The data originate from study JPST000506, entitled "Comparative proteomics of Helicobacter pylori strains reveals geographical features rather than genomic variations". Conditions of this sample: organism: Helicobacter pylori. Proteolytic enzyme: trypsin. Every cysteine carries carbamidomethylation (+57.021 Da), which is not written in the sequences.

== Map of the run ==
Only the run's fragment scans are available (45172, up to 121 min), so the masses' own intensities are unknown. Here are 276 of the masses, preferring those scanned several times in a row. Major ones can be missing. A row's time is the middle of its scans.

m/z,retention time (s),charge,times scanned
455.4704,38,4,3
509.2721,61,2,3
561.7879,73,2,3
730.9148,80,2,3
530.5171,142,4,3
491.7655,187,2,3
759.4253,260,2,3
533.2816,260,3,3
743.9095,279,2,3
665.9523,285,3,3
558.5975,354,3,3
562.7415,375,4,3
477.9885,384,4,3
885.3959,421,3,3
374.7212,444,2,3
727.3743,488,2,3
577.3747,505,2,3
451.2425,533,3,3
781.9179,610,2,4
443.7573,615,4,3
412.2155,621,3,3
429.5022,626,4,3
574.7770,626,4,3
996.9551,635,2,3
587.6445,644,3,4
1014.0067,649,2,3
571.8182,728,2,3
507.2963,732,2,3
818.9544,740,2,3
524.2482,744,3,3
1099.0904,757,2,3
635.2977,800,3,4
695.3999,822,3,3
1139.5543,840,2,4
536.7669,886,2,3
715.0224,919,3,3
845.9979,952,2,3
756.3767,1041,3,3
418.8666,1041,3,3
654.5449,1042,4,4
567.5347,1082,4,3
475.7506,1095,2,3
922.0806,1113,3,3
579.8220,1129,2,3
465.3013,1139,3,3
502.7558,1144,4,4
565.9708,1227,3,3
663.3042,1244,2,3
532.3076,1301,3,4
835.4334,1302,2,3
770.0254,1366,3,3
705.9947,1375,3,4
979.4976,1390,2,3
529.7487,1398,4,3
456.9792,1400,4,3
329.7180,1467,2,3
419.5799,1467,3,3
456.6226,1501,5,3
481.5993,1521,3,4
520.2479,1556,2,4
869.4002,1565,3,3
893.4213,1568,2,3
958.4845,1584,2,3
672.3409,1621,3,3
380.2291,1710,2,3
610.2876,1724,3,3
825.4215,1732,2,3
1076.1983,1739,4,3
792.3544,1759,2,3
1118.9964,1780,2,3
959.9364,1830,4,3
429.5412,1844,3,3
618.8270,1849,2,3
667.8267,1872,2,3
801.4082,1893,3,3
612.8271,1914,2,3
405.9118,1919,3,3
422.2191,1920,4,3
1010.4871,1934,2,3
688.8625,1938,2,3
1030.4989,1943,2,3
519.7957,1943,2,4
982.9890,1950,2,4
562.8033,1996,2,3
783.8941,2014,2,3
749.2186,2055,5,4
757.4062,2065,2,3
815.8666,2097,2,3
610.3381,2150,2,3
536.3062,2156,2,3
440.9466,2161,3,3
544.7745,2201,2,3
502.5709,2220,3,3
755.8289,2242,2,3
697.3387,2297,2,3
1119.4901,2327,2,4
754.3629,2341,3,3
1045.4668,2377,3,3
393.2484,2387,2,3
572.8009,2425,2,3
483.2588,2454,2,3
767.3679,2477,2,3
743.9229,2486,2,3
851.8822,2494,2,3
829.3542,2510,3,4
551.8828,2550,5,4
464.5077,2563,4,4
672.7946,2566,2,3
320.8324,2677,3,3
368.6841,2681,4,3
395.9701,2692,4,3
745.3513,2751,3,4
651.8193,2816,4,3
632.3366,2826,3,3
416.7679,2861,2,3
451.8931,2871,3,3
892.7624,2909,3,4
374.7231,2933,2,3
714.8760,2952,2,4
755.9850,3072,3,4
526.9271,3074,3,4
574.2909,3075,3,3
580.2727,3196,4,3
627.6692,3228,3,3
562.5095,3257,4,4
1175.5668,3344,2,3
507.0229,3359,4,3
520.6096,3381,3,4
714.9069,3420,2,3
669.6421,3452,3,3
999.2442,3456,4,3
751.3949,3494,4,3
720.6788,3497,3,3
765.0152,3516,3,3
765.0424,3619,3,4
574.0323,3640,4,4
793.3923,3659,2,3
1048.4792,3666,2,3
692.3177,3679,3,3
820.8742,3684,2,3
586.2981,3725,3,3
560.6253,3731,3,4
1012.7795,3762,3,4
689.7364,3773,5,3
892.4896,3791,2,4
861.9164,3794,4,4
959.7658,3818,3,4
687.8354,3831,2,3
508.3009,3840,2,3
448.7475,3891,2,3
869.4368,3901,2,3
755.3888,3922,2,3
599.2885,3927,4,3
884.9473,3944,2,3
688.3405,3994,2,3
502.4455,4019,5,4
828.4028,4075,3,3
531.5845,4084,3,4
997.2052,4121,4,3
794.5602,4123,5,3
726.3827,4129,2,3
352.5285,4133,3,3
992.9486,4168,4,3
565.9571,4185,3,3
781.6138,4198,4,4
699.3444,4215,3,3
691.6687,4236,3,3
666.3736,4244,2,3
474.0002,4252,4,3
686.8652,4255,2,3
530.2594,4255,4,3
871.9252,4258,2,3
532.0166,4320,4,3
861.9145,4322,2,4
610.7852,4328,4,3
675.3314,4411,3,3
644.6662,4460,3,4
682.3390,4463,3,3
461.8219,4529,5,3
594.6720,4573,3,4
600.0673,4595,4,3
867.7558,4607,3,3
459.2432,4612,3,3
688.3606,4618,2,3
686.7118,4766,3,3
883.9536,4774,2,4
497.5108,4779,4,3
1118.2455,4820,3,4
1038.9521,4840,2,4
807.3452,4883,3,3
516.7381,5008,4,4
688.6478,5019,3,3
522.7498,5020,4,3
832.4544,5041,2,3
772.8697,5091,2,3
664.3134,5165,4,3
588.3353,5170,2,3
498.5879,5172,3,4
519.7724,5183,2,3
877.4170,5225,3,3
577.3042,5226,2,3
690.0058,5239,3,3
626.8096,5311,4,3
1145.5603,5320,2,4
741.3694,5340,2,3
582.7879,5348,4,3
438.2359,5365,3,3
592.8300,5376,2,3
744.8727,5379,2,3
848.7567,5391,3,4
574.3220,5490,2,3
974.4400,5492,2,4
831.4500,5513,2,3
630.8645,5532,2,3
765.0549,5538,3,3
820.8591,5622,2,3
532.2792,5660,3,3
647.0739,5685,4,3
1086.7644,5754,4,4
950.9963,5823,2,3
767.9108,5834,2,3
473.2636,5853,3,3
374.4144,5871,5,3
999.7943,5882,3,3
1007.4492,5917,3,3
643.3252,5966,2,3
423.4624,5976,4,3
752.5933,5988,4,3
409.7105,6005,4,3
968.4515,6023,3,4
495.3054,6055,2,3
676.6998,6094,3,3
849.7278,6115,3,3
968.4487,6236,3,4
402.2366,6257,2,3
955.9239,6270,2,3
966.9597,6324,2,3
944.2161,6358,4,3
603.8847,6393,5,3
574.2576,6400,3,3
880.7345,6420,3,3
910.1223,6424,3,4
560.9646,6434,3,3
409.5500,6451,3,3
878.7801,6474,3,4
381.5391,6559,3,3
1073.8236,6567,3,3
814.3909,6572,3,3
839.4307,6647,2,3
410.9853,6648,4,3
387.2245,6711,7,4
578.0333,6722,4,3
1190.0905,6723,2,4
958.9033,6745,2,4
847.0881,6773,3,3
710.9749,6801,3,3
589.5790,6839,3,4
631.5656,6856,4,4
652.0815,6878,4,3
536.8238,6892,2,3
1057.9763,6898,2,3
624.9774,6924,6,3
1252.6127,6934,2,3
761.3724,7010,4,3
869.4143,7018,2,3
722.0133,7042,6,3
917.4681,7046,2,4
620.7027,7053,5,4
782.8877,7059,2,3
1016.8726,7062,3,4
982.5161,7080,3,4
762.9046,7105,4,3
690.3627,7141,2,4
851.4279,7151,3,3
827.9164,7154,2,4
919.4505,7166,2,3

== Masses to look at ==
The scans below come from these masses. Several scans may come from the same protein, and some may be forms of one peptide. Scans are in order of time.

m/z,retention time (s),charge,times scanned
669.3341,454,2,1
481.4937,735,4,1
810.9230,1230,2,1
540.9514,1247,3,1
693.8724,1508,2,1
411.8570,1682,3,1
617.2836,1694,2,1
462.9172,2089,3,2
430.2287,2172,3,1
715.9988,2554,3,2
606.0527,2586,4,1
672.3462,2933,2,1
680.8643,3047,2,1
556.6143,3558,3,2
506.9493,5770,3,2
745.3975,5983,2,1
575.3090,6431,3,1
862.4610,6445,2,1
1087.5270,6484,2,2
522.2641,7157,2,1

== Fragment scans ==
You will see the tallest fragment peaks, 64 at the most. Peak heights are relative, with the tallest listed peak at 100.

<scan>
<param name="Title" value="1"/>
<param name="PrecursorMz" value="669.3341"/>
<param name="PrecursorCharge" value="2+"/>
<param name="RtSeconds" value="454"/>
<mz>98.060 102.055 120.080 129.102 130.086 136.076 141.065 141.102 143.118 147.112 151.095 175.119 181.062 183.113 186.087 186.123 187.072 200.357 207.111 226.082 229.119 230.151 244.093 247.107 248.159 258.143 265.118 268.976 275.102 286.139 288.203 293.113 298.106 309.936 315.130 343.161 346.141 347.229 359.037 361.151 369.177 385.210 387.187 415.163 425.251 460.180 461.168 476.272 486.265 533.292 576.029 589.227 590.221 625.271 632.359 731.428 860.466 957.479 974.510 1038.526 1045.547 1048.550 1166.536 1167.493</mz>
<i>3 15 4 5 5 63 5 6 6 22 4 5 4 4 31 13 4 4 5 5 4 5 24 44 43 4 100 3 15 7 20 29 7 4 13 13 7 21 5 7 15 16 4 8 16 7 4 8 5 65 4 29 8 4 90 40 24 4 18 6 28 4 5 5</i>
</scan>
Sequence: EYANEVVGEVTK (very strong, 99%)
Labelled peaks: 102.055: a1, 129.102: y1-H2O, 130.086: y1-NH3, 136.076: Y immonium, 147.112: y1, 186.087: int. AN, 187.072: int. GE, 226.082: int. NE-H2O, 229.119: int. EV, 230.151: y2-H2O, 244.093: int. NE, 248.159: y2, 265.118: a2, 275.102: b2-H2O, 286.139: int. VGE, 293.113: b2, 315.130: int. ANE, 343.161: int. NEV, 346.141: b3-H2O, 347.229: y3, 385.210: int. EVVG, 387.187: int. GEVT, 460.180: b4-H2O, 461.168: b4-NH3, 476.272: y4, 533.292: y5, 589.227: b5-H2O, 632.359: y6, 731.428: y7, 860.466: y8, 957.479: y9-NH3, 974.510: y9, 1045.547: y10

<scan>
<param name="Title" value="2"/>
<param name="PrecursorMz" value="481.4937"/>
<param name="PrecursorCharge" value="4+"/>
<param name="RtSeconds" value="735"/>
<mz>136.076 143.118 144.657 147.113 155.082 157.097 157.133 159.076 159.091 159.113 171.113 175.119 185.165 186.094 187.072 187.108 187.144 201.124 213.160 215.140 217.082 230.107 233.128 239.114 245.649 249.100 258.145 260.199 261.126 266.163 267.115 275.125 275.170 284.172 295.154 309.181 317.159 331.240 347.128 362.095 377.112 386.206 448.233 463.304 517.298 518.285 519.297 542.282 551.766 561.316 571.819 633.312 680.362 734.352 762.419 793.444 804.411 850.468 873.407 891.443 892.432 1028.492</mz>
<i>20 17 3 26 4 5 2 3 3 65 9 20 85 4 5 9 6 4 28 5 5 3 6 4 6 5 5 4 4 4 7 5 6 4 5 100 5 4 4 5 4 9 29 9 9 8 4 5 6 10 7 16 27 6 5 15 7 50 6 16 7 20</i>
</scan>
Sequence: VIVGPYEHHSNEISWR (strong, 90%)
Labelled peaks: 136.076: Y immonium, 159.091: W immonium, 175.119: y1, 185.165: a2, 213.160: b2, 448.233: y3, 561.316: y4, 804.411: y6, 891.443: y7, 1028.492: y8
Further peaks fit a co-eluting peptide: IGLYLEQK, charge 2, m/z 482.28; its peaks: 147.113: y1, 171.113: b2, 275.170: y2, 517.298: y4, 680.362: y5, 793.444: y6, 850.468: y7

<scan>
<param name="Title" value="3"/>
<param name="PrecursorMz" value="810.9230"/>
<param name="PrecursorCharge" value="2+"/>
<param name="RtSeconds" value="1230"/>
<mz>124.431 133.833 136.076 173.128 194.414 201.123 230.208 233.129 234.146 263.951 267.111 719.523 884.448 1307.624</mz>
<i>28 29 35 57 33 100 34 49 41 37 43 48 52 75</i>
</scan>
Sequence: SLLPYYANAHSVASK (strong, 90%)
Labelled peaks: 136.076: Y immonium, 173.128: a2, 201.123: b2, 234.146: y2, 884.448: y9, 1307.624: y12

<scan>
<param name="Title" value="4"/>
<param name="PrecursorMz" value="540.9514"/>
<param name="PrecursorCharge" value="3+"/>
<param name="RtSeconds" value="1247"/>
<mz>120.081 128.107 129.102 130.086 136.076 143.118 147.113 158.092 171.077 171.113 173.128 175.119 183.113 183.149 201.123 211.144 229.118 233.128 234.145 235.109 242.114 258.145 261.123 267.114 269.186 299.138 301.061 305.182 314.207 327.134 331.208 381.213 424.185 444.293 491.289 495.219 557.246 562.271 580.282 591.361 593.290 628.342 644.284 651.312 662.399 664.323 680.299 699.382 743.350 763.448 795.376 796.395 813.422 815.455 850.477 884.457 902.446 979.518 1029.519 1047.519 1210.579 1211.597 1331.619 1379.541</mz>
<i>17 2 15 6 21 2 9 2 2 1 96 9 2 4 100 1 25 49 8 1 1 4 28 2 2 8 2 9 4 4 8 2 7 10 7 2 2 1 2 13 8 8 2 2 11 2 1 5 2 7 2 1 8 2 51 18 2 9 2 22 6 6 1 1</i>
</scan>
The same neutral mass as scan 3, in a different charge state and at about the same time. The peaks in common include scan 3's b2, y2 and y9.
Sequence: SLLPYYANAHSVASK (very strong, 99%)
Labelled peaks: 129.102: y1-H2O, 130.086: y1-NH3, 136.076: Y immonium, 143.118: int. VA-CO, 147.113: y1, 171.113: int. VA, 173.128: a2, 183.113: b2-H2O, 183.149: int. LP-CO, 201.123: b2, 211.144: int. LP, 233.128: int. PY-CO, 234.145: y2, 235.109: int. YA, 258.145: int. SVA, 261.123: int. PY, 299.138: int. YY-CO, 305.182: y3, 314.207: b3, 327.134: int. YY, 424.185: int. PYY, 628.342: y6, 680.299: int. PYYANA, 699.382: y7, 796.395: y8-NH3, 813.422: y8, 884.457: y9, 1029.519: y10-H2O, 1047.519: y10, 1210.579: y11
Further peaks fit a co-eluting peptide: VESTAFLGVR, charge 2, m/z 539.80; its peaks: 175.119: y1, 229.118: b2, 331.208: y3, 444.293: y4, 591.361: y5, 662.399: y6, 763.448: y7, 850.477: y8, 979.518: y9

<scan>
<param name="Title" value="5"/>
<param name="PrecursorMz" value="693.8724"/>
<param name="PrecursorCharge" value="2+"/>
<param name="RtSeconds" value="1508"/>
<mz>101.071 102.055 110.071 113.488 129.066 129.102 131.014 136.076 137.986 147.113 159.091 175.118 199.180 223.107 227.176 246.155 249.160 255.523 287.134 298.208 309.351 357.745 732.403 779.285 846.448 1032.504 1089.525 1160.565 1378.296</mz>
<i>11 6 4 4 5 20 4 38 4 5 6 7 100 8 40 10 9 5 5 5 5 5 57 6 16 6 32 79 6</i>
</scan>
Sequence: LIAGGENPEFIAR (very strong, 99%)
Labelled peaks: 101.071: int. AG-CO, 102.055: E immonium, 129.066: int. AG, 175.118: y1, 199.180: a2, 227.176: b2, 246.155: y2, 298.208: b3, 732.403: y6, 846.448: y7, 1032.504: y9, 1089.525: y10, 1160.565: y11

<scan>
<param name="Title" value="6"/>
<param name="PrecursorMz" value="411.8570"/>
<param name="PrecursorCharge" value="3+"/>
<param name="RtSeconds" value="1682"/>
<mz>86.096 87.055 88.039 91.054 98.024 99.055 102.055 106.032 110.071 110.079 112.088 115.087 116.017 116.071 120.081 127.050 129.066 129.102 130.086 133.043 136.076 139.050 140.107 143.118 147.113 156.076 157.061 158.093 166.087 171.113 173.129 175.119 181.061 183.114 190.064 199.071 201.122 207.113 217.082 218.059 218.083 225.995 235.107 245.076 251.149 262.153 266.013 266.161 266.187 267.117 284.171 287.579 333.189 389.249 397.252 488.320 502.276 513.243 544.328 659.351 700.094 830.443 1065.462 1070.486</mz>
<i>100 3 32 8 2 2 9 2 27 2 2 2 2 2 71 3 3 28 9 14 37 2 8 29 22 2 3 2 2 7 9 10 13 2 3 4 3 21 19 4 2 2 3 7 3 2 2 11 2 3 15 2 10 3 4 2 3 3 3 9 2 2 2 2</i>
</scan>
Sequence: DECGLDFIHK (strong, 95%)
Labelled peaks: 86.096: L/I immonium, 88.039: a1, 102.055: E immonium, 110.071: H immonium, 120.081: F immonium, 129.102: y1-H2O, 130.086: y1-NH3, 133.043: C(cam) immonium, 143.118: int. GL-CO, 147.113: y1, 171.113: int. GL, 190.064: int. CG-CO, 217.082: a2, 218.059: int. CG, 218.083: a2 isotope, 245.076: b2, 251.149: int. IH, 266.161: y2-H2O, 284.171: y2, 397.252: y3, 513.243: int. DFIH, 544.328: y4, 659.351: y5

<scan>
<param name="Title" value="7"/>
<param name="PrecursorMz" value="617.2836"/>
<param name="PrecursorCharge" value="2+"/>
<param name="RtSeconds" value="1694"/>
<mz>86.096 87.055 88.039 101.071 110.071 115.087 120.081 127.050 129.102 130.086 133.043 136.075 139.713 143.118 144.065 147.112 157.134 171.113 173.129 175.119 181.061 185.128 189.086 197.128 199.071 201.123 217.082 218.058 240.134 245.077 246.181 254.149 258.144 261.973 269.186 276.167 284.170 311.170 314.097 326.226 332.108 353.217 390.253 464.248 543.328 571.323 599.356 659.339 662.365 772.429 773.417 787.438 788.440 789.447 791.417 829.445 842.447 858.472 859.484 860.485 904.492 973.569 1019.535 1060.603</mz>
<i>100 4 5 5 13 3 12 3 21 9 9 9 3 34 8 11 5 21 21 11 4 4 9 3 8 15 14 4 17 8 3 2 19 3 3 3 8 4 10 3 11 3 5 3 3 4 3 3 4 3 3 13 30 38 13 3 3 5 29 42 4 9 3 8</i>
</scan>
Same neutral mass as scan 6, at another charge and at about the same time. Shared peaks include that scan's b2, y1, y2 and y5.
Sequence: DECGLDFIHK (moderate, 75%)
Labelled peaks: 86.096: L/I immonium, 88.039: a1, 110.071: H immonium, 120.081: F immonium, 129.102: y1-H2O, 130.086: y1-NH3, 133.043: C(cam) immonium, 147.112: y1, 217.082: a2, 245.077: b2, 284.170: y2, 659.339: y5, 772.429: y6, 829.445: y7

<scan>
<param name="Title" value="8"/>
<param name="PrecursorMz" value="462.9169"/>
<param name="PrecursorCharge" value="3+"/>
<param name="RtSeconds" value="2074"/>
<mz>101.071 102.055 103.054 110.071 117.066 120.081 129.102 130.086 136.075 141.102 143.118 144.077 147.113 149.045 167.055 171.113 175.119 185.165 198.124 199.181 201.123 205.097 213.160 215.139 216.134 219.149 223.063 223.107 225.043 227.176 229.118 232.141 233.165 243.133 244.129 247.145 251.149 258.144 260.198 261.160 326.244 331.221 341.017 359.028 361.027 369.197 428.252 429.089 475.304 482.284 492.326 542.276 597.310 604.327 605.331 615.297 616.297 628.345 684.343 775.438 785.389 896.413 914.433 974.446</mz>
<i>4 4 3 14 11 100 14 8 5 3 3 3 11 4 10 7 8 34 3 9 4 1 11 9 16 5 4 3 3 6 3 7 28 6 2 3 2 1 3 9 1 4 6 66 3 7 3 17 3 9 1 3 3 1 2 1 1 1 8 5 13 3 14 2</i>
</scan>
Sequence: IVFLETSDIHGR (very strong, 99%)
Labelled peaks: 102.055: E immonium, 110.071: H immonium, 120.081: F immonium, 175.119: y1, 185.165: a2, 201.123: int. DI-CO, 213.160: b2, 215.139: int. LE-CO, 219.149: int. VF-CO, 229.118: int. DI, 232.141: y2, 233.165: int. FL-CO, 243.133: int. LE, 247.145: int. VF, 251.149: int. IH, 261.160: int. FL, 369.197: y3, 482.284: y4, 597.310: y5, 684.343: y6, 785.389: y7, 914.433: y8

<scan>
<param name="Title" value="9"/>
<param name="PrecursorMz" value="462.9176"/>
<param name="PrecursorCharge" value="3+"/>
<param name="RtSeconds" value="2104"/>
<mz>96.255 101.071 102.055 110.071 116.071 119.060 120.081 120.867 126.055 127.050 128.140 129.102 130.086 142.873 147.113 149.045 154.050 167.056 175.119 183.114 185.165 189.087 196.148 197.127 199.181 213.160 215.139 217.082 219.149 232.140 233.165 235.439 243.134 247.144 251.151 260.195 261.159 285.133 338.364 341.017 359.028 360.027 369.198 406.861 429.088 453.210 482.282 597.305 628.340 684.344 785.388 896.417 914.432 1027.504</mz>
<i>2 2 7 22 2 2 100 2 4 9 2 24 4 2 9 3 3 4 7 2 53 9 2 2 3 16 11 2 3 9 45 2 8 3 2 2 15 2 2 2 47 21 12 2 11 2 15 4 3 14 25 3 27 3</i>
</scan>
The same precursor as scan 8. Shared peaks include that scan's y1, y2, y3, y4, y5, y6, y7 and y8.
Sequence: IVFLETSDIHGR (very strong, 99%)
Labelled peaks: 102.055: E immonium, 110.071: H immonium, 120.081: F immonium, 175.119: y1, 185.165: a2, 189.087: int. TS, 213.160: b2, 215.139: int. LE-CO, 219.149: int. VF-CO, 232.140: y2, 233.165: int. FL-CO, 243.134: int. LE, 247.144: int. VF, 251.151: int. IH, 261.159: int. FL, 369.198: y3, 453.210: int. SDIH, 482.282: y4, 597.305: y5, 684.344: y6, 785.388: y7, 896.417: y8-H2O, 914.432: y8, 1027.504: y9

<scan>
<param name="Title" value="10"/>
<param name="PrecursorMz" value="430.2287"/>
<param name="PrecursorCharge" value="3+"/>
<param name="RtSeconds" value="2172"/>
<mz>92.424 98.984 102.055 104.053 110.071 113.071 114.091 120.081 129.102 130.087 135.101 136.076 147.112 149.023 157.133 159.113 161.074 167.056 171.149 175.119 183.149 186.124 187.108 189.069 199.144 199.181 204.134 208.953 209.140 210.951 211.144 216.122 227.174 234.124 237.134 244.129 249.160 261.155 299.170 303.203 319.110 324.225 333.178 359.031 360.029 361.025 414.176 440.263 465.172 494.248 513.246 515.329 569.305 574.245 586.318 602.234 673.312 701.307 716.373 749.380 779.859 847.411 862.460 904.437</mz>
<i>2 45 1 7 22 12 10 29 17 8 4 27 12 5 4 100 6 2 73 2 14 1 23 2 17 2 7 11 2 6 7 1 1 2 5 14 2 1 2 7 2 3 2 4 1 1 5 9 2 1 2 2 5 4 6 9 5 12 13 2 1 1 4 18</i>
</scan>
Sequence: VVSVGMFEHVGK (very strong, 99%)
Labelled peaks: 102.055: E immonium, 104.053: M immonium, 110.071: H immonium, 120.081: F immonium, 129.102: y1-H2O, 130.087: y1-NH3, 147.112: y1, 171.149: a2, 186.124: y2-H2O, 187.108: y2-NH3, 199.144: b2, 204.134: y2, 244.129: int. SVG, 303.203: y3, 414.176: int. FEH, 440.263: y4, 513.246: int. FEHV, 569.305: y5, 716.373: y6, 847.411: y7, 904.437: y8

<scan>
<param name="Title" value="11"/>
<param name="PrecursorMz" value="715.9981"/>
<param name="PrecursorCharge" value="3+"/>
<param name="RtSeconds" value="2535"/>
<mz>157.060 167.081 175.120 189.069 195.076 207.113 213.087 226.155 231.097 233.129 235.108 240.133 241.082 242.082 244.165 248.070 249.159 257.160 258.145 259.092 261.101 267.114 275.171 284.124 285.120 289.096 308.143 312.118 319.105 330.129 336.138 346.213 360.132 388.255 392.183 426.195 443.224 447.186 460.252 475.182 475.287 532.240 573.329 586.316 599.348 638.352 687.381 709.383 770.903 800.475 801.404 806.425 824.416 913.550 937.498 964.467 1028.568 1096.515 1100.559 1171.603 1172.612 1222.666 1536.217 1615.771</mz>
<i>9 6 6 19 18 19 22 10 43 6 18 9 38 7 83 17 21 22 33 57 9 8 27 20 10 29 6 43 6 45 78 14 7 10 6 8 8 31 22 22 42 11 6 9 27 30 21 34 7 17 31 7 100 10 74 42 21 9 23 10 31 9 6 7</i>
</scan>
Sequence: AGCSCAGPYGHDLLNLNAQK (very strong, 99%)
Labelled peaks: 257.160: y2-H2O, 258.145: y2-NH3, 261.101: a3, 275.171: y2, 289.096: b3, 346.213: y3, 443.224: y4-NH3, 460.252: y4, 573.329: y5, 687.381: y6, 800.475: y7, 913.550: y8, 1028.568: y9, 1222.666: y11
Further peaks fit a co-eluting peptide: EEAYIDAYSLQK, charge 2, m/z 715.35; its peaks: 259.092: b2, 330.129: b3, 388.255: y3, 475.287: y4, 638.352: y5, 824.416: y7, 937.498: y8, 1100.559: y9, 1171.603: y10

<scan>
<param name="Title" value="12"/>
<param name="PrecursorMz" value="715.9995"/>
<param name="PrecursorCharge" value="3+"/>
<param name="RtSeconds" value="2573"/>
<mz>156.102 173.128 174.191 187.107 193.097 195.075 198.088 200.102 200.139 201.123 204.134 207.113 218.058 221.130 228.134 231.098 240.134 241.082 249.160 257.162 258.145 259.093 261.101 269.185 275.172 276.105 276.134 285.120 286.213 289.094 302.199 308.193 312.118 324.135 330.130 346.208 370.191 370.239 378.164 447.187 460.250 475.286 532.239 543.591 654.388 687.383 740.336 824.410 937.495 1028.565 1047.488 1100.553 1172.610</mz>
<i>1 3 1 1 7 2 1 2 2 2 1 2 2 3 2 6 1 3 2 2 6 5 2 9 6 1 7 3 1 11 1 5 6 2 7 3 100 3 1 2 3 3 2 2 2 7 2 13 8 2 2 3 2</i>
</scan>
The same precursor as scan 11. Recurring here: that scan's b3, y2, y3, y4, y6 and y9.
Sequence: AGCSCAGPYGHDLLNLNAQK (strong, 90%)
Labelled peaks: 257.162: y2-H2O, 258.145: y2-NH3, 261.101: a3, 275.172: y2, 289.094: b3, 346.208: y3, 460.250: y4, 687.383: y6, 1028.565: y9
Further peaks fit a co-eluting peptide: EEAYIDAYSLQK, charge 2, m/z 715.35; its peaks: 259.093: b2, 330.130: b3, 475.286: y4, 824.410: y7, 937.495: y8, 1100.553: y9

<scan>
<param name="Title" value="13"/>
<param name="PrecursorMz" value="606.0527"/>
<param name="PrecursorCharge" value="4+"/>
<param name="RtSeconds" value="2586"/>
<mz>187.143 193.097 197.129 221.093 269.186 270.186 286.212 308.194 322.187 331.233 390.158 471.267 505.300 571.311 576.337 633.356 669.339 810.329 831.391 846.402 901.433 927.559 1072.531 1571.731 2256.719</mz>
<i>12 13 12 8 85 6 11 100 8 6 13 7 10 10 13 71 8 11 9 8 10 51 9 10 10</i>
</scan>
Sequence: RSLNLSDDHCVLSAGYGASSAIK (strong, 90%)
Labelled peaks: 331.233: y3, 471.267: b4, 505.300: y5, 576.337: y6, 633.356: y7, 901.433: b8

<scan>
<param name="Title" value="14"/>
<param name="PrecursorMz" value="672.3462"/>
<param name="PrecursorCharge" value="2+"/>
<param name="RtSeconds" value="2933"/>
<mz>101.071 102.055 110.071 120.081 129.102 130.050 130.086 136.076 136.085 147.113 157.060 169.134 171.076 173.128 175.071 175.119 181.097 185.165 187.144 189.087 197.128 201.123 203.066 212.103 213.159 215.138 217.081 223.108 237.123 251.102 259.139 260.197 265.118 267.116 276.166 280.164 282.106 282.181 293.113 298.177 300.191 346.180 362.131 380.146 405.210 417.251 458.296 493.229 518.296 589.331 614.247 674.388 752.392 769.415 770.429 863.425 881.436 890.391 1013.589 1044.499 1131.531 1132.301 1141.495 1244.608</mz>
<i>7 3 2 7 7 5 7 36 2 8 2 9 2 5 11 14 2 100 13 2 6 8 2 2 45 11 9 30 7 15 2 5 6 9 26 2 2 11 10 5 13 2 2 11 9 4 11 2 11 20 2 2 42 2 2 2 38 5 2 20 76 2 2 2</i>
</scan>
Sequence: VLSYEYAIETR (very strong, 99%)
Labelled peaks: 102.055: E immonium, 136.076: Y immonium, 173.128: int. LS-CO, 175.119: y1, 185.165: a2, 201.123: int. LS, 213.159: b2, 223.108: int. SY-CO, 251.102: int. SY, 259.139: y2-NH3, 265.118: int. YE-CO, 276.166: y2, 282.181: b3-H2O, 293.113: int. YE, 300.191: b3, 380.146: int. SYE, 405.210: y3, 493.229: int. LSYE, 518.296: y4, 589.331: y5, 752.392: y6, 863.425: y7-H2O, 881.436: y7, 1044.499: y8, 1131.531: y9, 1244.608: y10

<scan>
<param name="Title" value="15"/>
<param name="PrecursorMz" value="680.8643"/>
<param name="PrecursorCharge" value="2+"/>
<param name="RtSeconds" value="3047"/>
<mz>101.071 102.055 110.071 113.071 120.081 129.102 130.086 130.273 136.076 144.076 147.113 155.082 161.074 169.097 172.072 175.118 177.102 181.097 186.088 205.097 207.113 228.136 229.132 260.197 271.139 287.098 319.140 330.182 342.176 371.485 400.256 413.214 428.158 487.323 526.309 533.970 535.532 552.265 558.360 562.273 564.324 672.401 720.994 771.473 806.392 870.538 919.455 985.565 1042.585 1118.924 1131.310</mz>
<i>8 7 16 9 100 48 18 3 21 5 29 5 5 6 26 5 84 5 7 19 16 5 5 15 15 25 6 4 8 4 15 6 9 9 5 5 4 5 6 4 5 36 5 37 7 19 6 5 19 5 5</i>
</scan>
Sequence: GFNGDVVNANIIK (very strong, 99%)
Labelled peaks: 120.081: F immonium, 129.102: y1-H2O, 130.086: y1-NH3, 144.076: int. NG-CO, 147.113: y1, 172.072: int. NG, 177.102: a2, 186.088: int. NA, 205.097: b2, 228.136: int. NI, 260.197: y2, 287.098: int. NGD, 319.140: b3, 413.214: int. NANI, 487.323: y4, 558.360: y5, 672.401: y6, 771.473: y7, 870.538: y8, 985.565: y9, 1042.585: y10

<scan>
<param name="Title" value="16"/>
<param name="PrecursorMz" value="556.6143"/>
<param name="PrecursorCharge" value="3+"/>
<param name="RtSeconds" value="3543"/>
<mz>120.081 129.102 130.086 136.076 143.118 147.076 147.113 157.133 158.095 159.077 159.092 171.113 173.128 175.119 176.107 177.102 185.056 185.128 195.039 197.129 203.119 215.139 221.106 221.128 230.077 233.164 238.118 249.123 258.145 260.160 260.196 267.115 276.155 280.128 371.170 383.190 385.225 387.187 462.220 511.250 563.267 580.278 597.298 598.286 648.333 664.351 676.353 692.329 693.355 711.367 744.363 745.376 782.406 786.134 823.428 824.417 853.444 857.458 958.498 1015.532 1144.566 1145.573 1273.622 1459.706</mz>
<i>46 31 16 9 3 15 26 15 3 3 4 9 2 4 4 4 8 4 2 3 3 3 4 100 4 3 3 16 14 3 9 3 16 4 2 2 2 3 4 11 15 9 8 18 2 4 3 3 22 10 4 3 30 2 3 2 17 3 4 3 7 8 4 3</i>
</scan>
Sequence: TFIDRPDFITGEEK (very strong, 99%)
Labelled peaks: 120.081: F immonium, 129.102: y1-H2O, 130.086: y1-NH3, 147.113: y1, 159.077: int. TG, 197.129: int. IT-H2O, 215.139: int. IT, 221.128: a2, 249.123: b2, 258.145: y2-H2O, 276.155: y2, 387.187: y3-H2O, 462.220: y4, 563.267: y5, 676.353: y6

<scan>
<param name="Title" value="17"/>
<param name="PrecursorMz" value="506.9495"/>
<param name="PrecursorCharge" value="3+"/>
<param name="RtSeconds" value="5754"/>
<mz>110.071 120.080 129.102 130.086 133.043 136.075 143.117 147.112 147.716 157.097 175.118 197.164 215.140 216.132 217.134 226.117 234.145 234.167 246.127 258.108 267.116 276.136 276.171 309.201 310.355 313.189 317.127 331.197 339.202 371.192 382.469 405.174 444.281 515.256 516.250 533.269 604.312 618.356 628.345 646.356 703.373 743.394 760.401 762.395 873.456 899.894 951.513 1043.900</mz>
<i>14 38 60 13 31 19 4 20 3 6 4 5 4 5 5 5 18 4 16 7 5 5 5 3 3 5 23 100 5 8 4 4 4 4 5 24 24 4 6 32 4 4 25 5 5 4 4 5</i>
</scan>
Sequence: KFQEILGVCIPSK (very strong, 99%)
Labelled peaks: 120.080: F immonium, 129.102: y1-H2O, 130.086: y1-NH3, 133.043: C(cam) immonium, 147.112: y1, 157.097: y3-H2O²⁺, 216.132: y2-H2O, 234.145: y2, 258.108: int. QE, 276.136: int. FQ, 276.171: b2, 313.189: y3-H2O, 317.127: int. GVC, 331.197: y3, 371.192: int. QEI, 405.174: int. FQE, 444.281: y4, 515.256: b4-H2O, 533.269: b4, 604.312: y5, 618.356: a5, 628.345: b5-H2O, 646.356: b5, 703.373: y6, 760.401: y7

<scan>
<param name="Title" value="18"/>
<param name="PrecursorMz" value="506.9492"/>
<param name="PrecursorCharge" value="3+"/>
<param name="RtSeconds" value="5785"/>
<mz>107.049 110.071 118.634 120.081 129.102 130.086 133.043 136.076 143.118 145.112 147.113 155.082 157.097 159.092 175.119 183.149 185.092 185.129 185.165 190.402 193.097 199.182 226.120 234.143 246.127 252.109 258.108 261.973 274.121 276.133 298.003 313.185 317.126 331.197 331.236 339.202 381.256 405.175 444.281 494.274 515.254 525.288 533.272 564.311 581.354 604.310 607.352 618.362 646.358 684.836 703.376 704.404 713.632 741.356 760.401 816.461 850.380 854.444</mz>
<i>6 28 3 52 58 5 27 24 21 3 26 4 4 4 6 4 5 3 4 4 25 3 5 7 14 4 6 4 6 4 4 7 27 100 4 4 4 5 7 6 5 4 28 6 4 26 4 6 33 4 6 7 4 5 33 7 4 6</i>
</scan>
The same precursor as scan 17. The peaks in common include scan 17's b5, y1, y2, y3, y4, y5, y6 and y7.
Sequence: KFQEILGVCIPSK (very strong, 99%)
Labelled peaks: 120.081: F immonium, 129.102: y1-H2O, 130.086: y1-NH3, 133.043: C(cam) immonium, 147.113: y1, 157.097: y3-H2O²⁺, 185.092: int. PS, 234.143: y2, 246.127: int. CI-CO, 258.108: int. QE, 274.121: int. CI, 276.133: int. FQ, 313.185: y3-H2O, 317.126: int. GVC, 331.197: y3, 405.175: int. FQE, 444.281: y4, 533.272: b4, 604.310: y5, 618.362: a5, 646.358: b5, 703.376: y6, 760.401: y7, 816.461: b7

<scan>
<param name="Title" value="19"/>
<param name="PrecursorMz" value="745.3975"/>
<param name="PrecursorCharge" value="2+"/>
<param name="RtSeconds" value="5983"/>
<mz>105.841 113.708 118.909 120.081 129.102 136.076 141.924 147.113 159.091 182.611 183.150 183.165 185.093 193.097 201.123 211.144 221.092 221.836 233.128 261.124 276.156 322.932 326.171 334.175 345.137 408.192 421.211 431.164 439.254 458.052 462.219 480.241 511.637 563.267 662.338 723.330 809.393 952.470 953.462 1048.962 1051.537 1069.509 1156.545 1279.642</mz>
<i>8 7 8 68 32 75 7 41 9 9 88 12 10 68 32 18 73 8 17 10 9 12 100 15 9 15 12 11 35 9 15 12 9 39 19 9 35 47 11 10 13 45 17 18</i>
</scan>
Sequence: PLDLVSSQGIGFEK (very strong, 99%)
Labelled peaks: 120.081: F immonium, 129.102: y1-H2O, 147.113: y1, 183.150: a2, 211.144: b2, 276.156: y2, 326.171: b3, 439.254: b4, 480.241: y4, 952.470: y9, 1051.537: y10, 1279.642: y12

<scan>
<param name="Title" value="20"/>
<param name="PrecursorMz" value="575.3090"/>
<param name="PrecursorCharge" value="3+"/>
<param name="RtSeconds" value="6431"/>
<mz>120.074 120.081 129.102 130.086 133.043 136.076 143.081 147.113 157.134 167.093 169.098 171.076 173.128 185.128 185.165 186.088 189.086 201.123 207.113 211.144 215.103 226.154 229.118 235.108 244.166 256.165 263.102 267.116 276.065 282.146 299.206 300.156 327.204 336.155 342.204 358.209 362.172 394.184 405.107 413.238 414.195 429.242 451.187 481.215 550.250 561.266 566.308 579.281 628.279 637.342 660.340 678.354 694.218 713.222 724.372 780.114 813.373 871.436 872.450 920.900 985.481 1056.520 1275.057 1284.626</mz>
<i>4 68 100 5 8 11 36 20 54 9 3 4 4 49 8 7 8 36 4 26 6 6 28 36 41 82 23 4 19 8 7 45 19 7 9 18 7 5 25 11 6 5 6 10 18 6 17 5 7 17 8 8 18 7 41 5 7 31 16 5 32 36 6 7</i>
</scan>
Sequence: AALALDLANFSAHANPK (very strong, 99%)
Labelled peaks: 120.081: F immonium, 129.102: y1-H2O, 130.086: y1-NH3, 143.081: b2, 147.113: y1, 226.154: y2-H2O, 244.166: y2, 256.165: b3, 299.206: a4, 300.156: int. ALD, 327.204: b4, 342.204: int. LDL, 358.209: y3, 394.184: int. AHAN, 413.238: int. LALD, 429.242: y4, 566.308: y5, 637.342: y6, 724.372: y7, 871.436: y8, 985.481: y9, 1056.520: y10, 1284.626: y12

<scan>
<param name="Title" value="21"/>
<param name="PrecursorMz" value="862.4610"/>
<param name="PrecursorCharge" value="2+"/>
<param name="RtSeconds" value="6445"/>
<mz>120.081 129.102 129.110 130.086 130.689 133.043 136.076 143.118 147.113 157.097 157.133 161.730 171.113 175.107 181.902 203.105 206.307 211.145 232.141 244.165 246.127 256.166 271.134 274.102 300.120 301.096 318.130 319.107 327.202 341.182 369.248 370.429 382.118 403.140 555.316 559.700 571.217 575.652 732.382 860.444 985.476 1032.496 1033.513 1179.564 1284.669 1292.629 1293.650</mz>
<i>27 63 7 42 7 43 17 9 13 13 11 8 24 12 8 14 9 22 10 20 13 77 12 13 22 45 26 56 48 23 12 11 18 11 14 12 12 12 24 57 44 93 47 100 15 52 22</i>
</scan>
Same neutral mass as scan 20, at another charge and at about the same time. Shared peaks include that scan's b3, b4, y1, y2 and y9.
Sequence: AALALDLANFSAHANPK (strong, 90%)
Labelled peaks: 120.081: F immonium, 129.102: y1-H2O, 130.086: y1-NH3, 147.113: y1, 244.165: y2, 256.166: b3, 327.202: b4, 341.182: y3-NH3, 369.248: int. ALAL, 555.316: b6, 985.476: y9
Further peaks fit a co-eluting peptide: GTCILFGDGAGACVIGR, charge 2, m/z 862.42; its peaks: 232.141: y2, 319.107: b3, 732.382: y7, 860.444: y9, 1032.496: y11, 1179.564: y12

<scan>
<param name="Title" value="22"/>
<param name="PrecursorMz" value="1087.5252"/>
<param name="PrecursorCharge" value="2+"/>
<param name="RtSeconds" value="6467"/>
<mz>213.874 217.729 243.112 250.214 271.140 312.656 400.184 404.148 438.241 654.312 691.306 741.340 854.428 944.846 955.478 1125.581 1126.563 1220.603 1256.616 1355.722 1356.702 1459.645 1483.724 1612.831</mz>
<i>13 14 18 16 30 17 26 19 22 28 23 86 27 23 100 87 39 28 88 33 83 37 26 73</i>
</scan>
Sequence: AAQEYGAQVMGITISSEQYK (very strong, 99%)
Labelled peaks: 271.140: b3, 400.184: b4, 438.241: y3, 654.312: y5, 691.306: b7, 741.340: y6, 854.428: y7, 955.478: y8, 1125.581: y10, 1256.616: y11, 1483.724: y13

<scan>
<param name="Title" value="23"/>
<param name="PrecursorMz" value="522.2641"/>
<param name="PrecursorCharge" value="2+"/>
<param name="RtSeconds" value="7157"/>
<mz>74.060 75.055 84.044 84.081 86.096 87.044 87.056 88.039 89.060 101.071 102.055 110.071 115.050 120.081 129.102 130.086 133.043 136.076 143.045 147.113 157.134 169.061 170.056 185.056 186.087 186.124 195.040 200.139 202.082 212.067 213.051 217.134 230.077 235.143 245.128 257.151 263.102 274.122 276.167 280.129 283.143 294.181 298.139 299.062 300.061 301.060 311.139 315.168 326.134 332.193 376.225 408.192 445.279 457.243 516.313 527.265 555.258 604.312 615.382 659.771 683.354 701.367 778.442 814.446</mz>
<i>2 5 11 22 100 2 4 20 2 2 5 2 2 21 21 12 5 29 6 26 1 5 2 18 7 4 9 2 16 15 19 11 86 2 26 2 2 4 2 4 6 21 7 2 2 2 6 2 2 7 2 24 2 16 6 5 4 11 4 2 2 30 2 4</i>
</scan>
Sequence: DNLPFYFK (very strong, 99%)
Labelled peaks: 84.081: K-NH3 immonium, 86.096: L/I immonium, 87.056: N immonium, 88.039: a1, 120.081: F immonium, 129.102: y1-H2O, 130.086: y1-NH3, 136.076: Y immonium, 147.113: y1, 202.082: a2, 212.067: b2-H2O, 213.051: b2-NH3, 217.134: int. PF-CO, 230.077: b2, 245.128: int. PF, 283.143: int. FY-CO, 294.181: y2, 311.139: int. FY, 315.168: a3, 326.134: b3-NH3, 408.192: int. PFY, 457.243: y3, 555.258: int. PFYF, 604.312: y4, 701.367: y5, 814.446: y6

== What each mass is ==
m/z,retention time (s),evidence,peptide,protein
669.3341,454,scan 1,EYANEVVGEVTK,"2', 3'-cyclic nucleotide 2'-phosphodiesterase (A0ABD4B5U0)"
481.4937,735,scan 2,VIVGPYEHHSNEISWR,Aminotransferase class V-fold PLP-dependent enzyme (A0ABD7CCP7)
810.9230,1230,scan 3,SLLPYYANAHSVASK,Aminotransferase class V-fold PLP-dependent enzyme (A0ABD7CCP7)
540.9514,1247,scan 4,SLLPYYANAHSVASK,Aminotransferase class V-fold PLP-dependent enzyme (A0ABD7CCP7)
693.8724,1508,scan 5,LIAGGENPEFIAR,Replication-associated recombination protein A (A0A2T6V0U6)
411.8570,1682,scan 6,DECGLDFIHK,Aminotransferase class V-fold PLP-dependent enzyme (A0ABD7CCP7)
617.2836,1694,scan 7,DECGLDFIHK (uncertain),"Aminotransferase class V-fold PLP-dependent enzyme (A0ABD7CCP7), if the peptide is right"
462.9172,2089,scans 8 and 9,IVFLETSDIHGR,"2', 3'-cyclic nucleotide 2'-phosphodiesterase (A0ABD4B5U0)"
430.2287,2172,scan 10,VVSVGMFEHVGK,cfaS
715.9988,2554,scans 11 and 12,AGCSCAGPYGHDLLNLNAQK,Aminotransferase class V-fold PLP-dependent enzyme (A0ABD7CCP7)
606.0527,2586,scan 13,RSLNLSDDHCVLSAGYGASSAIK,Aminotransferase class V-fold PLP-dependent enzyme (A0ABD7CCP7)
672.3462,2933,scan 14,VLSYEYAIETR,Aminotransferase class V-fold PLP-dependent enzyme (A0ABD7CCP7)
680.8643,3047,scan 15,GFNGDVVNANIIK,"2', 3'-cyclic nucleotide 2'-phosphodiesterase (A0ABD4B5U0)"
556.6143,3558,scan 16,TFIDRPDFITGEEK,"2', 3'-cyclic nucleotide 2'-phosphodiesterase (A0ABD4B5U0)"
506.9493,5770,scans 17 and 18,KFQEILGVCIPSK,Aminotransferase class V-fold PLP-dependent enzyme (A0ABD7CCP7)
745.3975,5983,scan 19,PLDLVSSQGIGFEK,Replication-associated recombination protein A (A0A2T6V0U6)
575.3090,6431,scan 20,AALALDLANFSAHANPK,Aminotransferase class V-fold PLP-dependent enzyme (A0ABD7CCP7)
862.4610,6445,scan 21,AALALDLANFSAHANPK,Aminotransferase class V-fold PLP-dependent enzyme (A0ABD7CCP7)
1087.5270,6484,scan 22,AAQEYGAQVMGITISSEQYK,cfaS
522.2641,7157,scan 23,DNLPFYFK,cfaS

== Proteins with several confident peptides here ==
- Scans 1, 8, 9, 15 and 16: 4 peptides of 2', 3'-cyclic nucleotide 2'-phosphodiesterase (AM496_05085, A0ABD4B5U0). These scans cover residues 23-34, 125-137 and 308-333 of its 581 residues.
- Scans 2, 3, 4, 6, 11, 12, 13, 14, 17, 18, 20 and 21: 8 peptides of Aminotransferase class V-fold PLP-dependent enzyme (HGK51_04955, A0ABD7CCP7). These scans cover residues 54-68, 86-121, 138-153, 214-230, 314-323 and 371-401 of its 440 residues. Scan 7 may belong here too.
- Scans 5 and 19: 2 peptides of Replication-associated recombination protein A (C2R72_08780, A0A2T6V0U6). These scans cover residues 574-586 and 690-703 of its 714 residues.
- Scans 10, 22 and 23: 3 peptides of Cyclopropane fatty acid synthase (cfaS, A0AAW8XGQ5). These scans cover residues 179-198 and 233-252 of its 389 residues.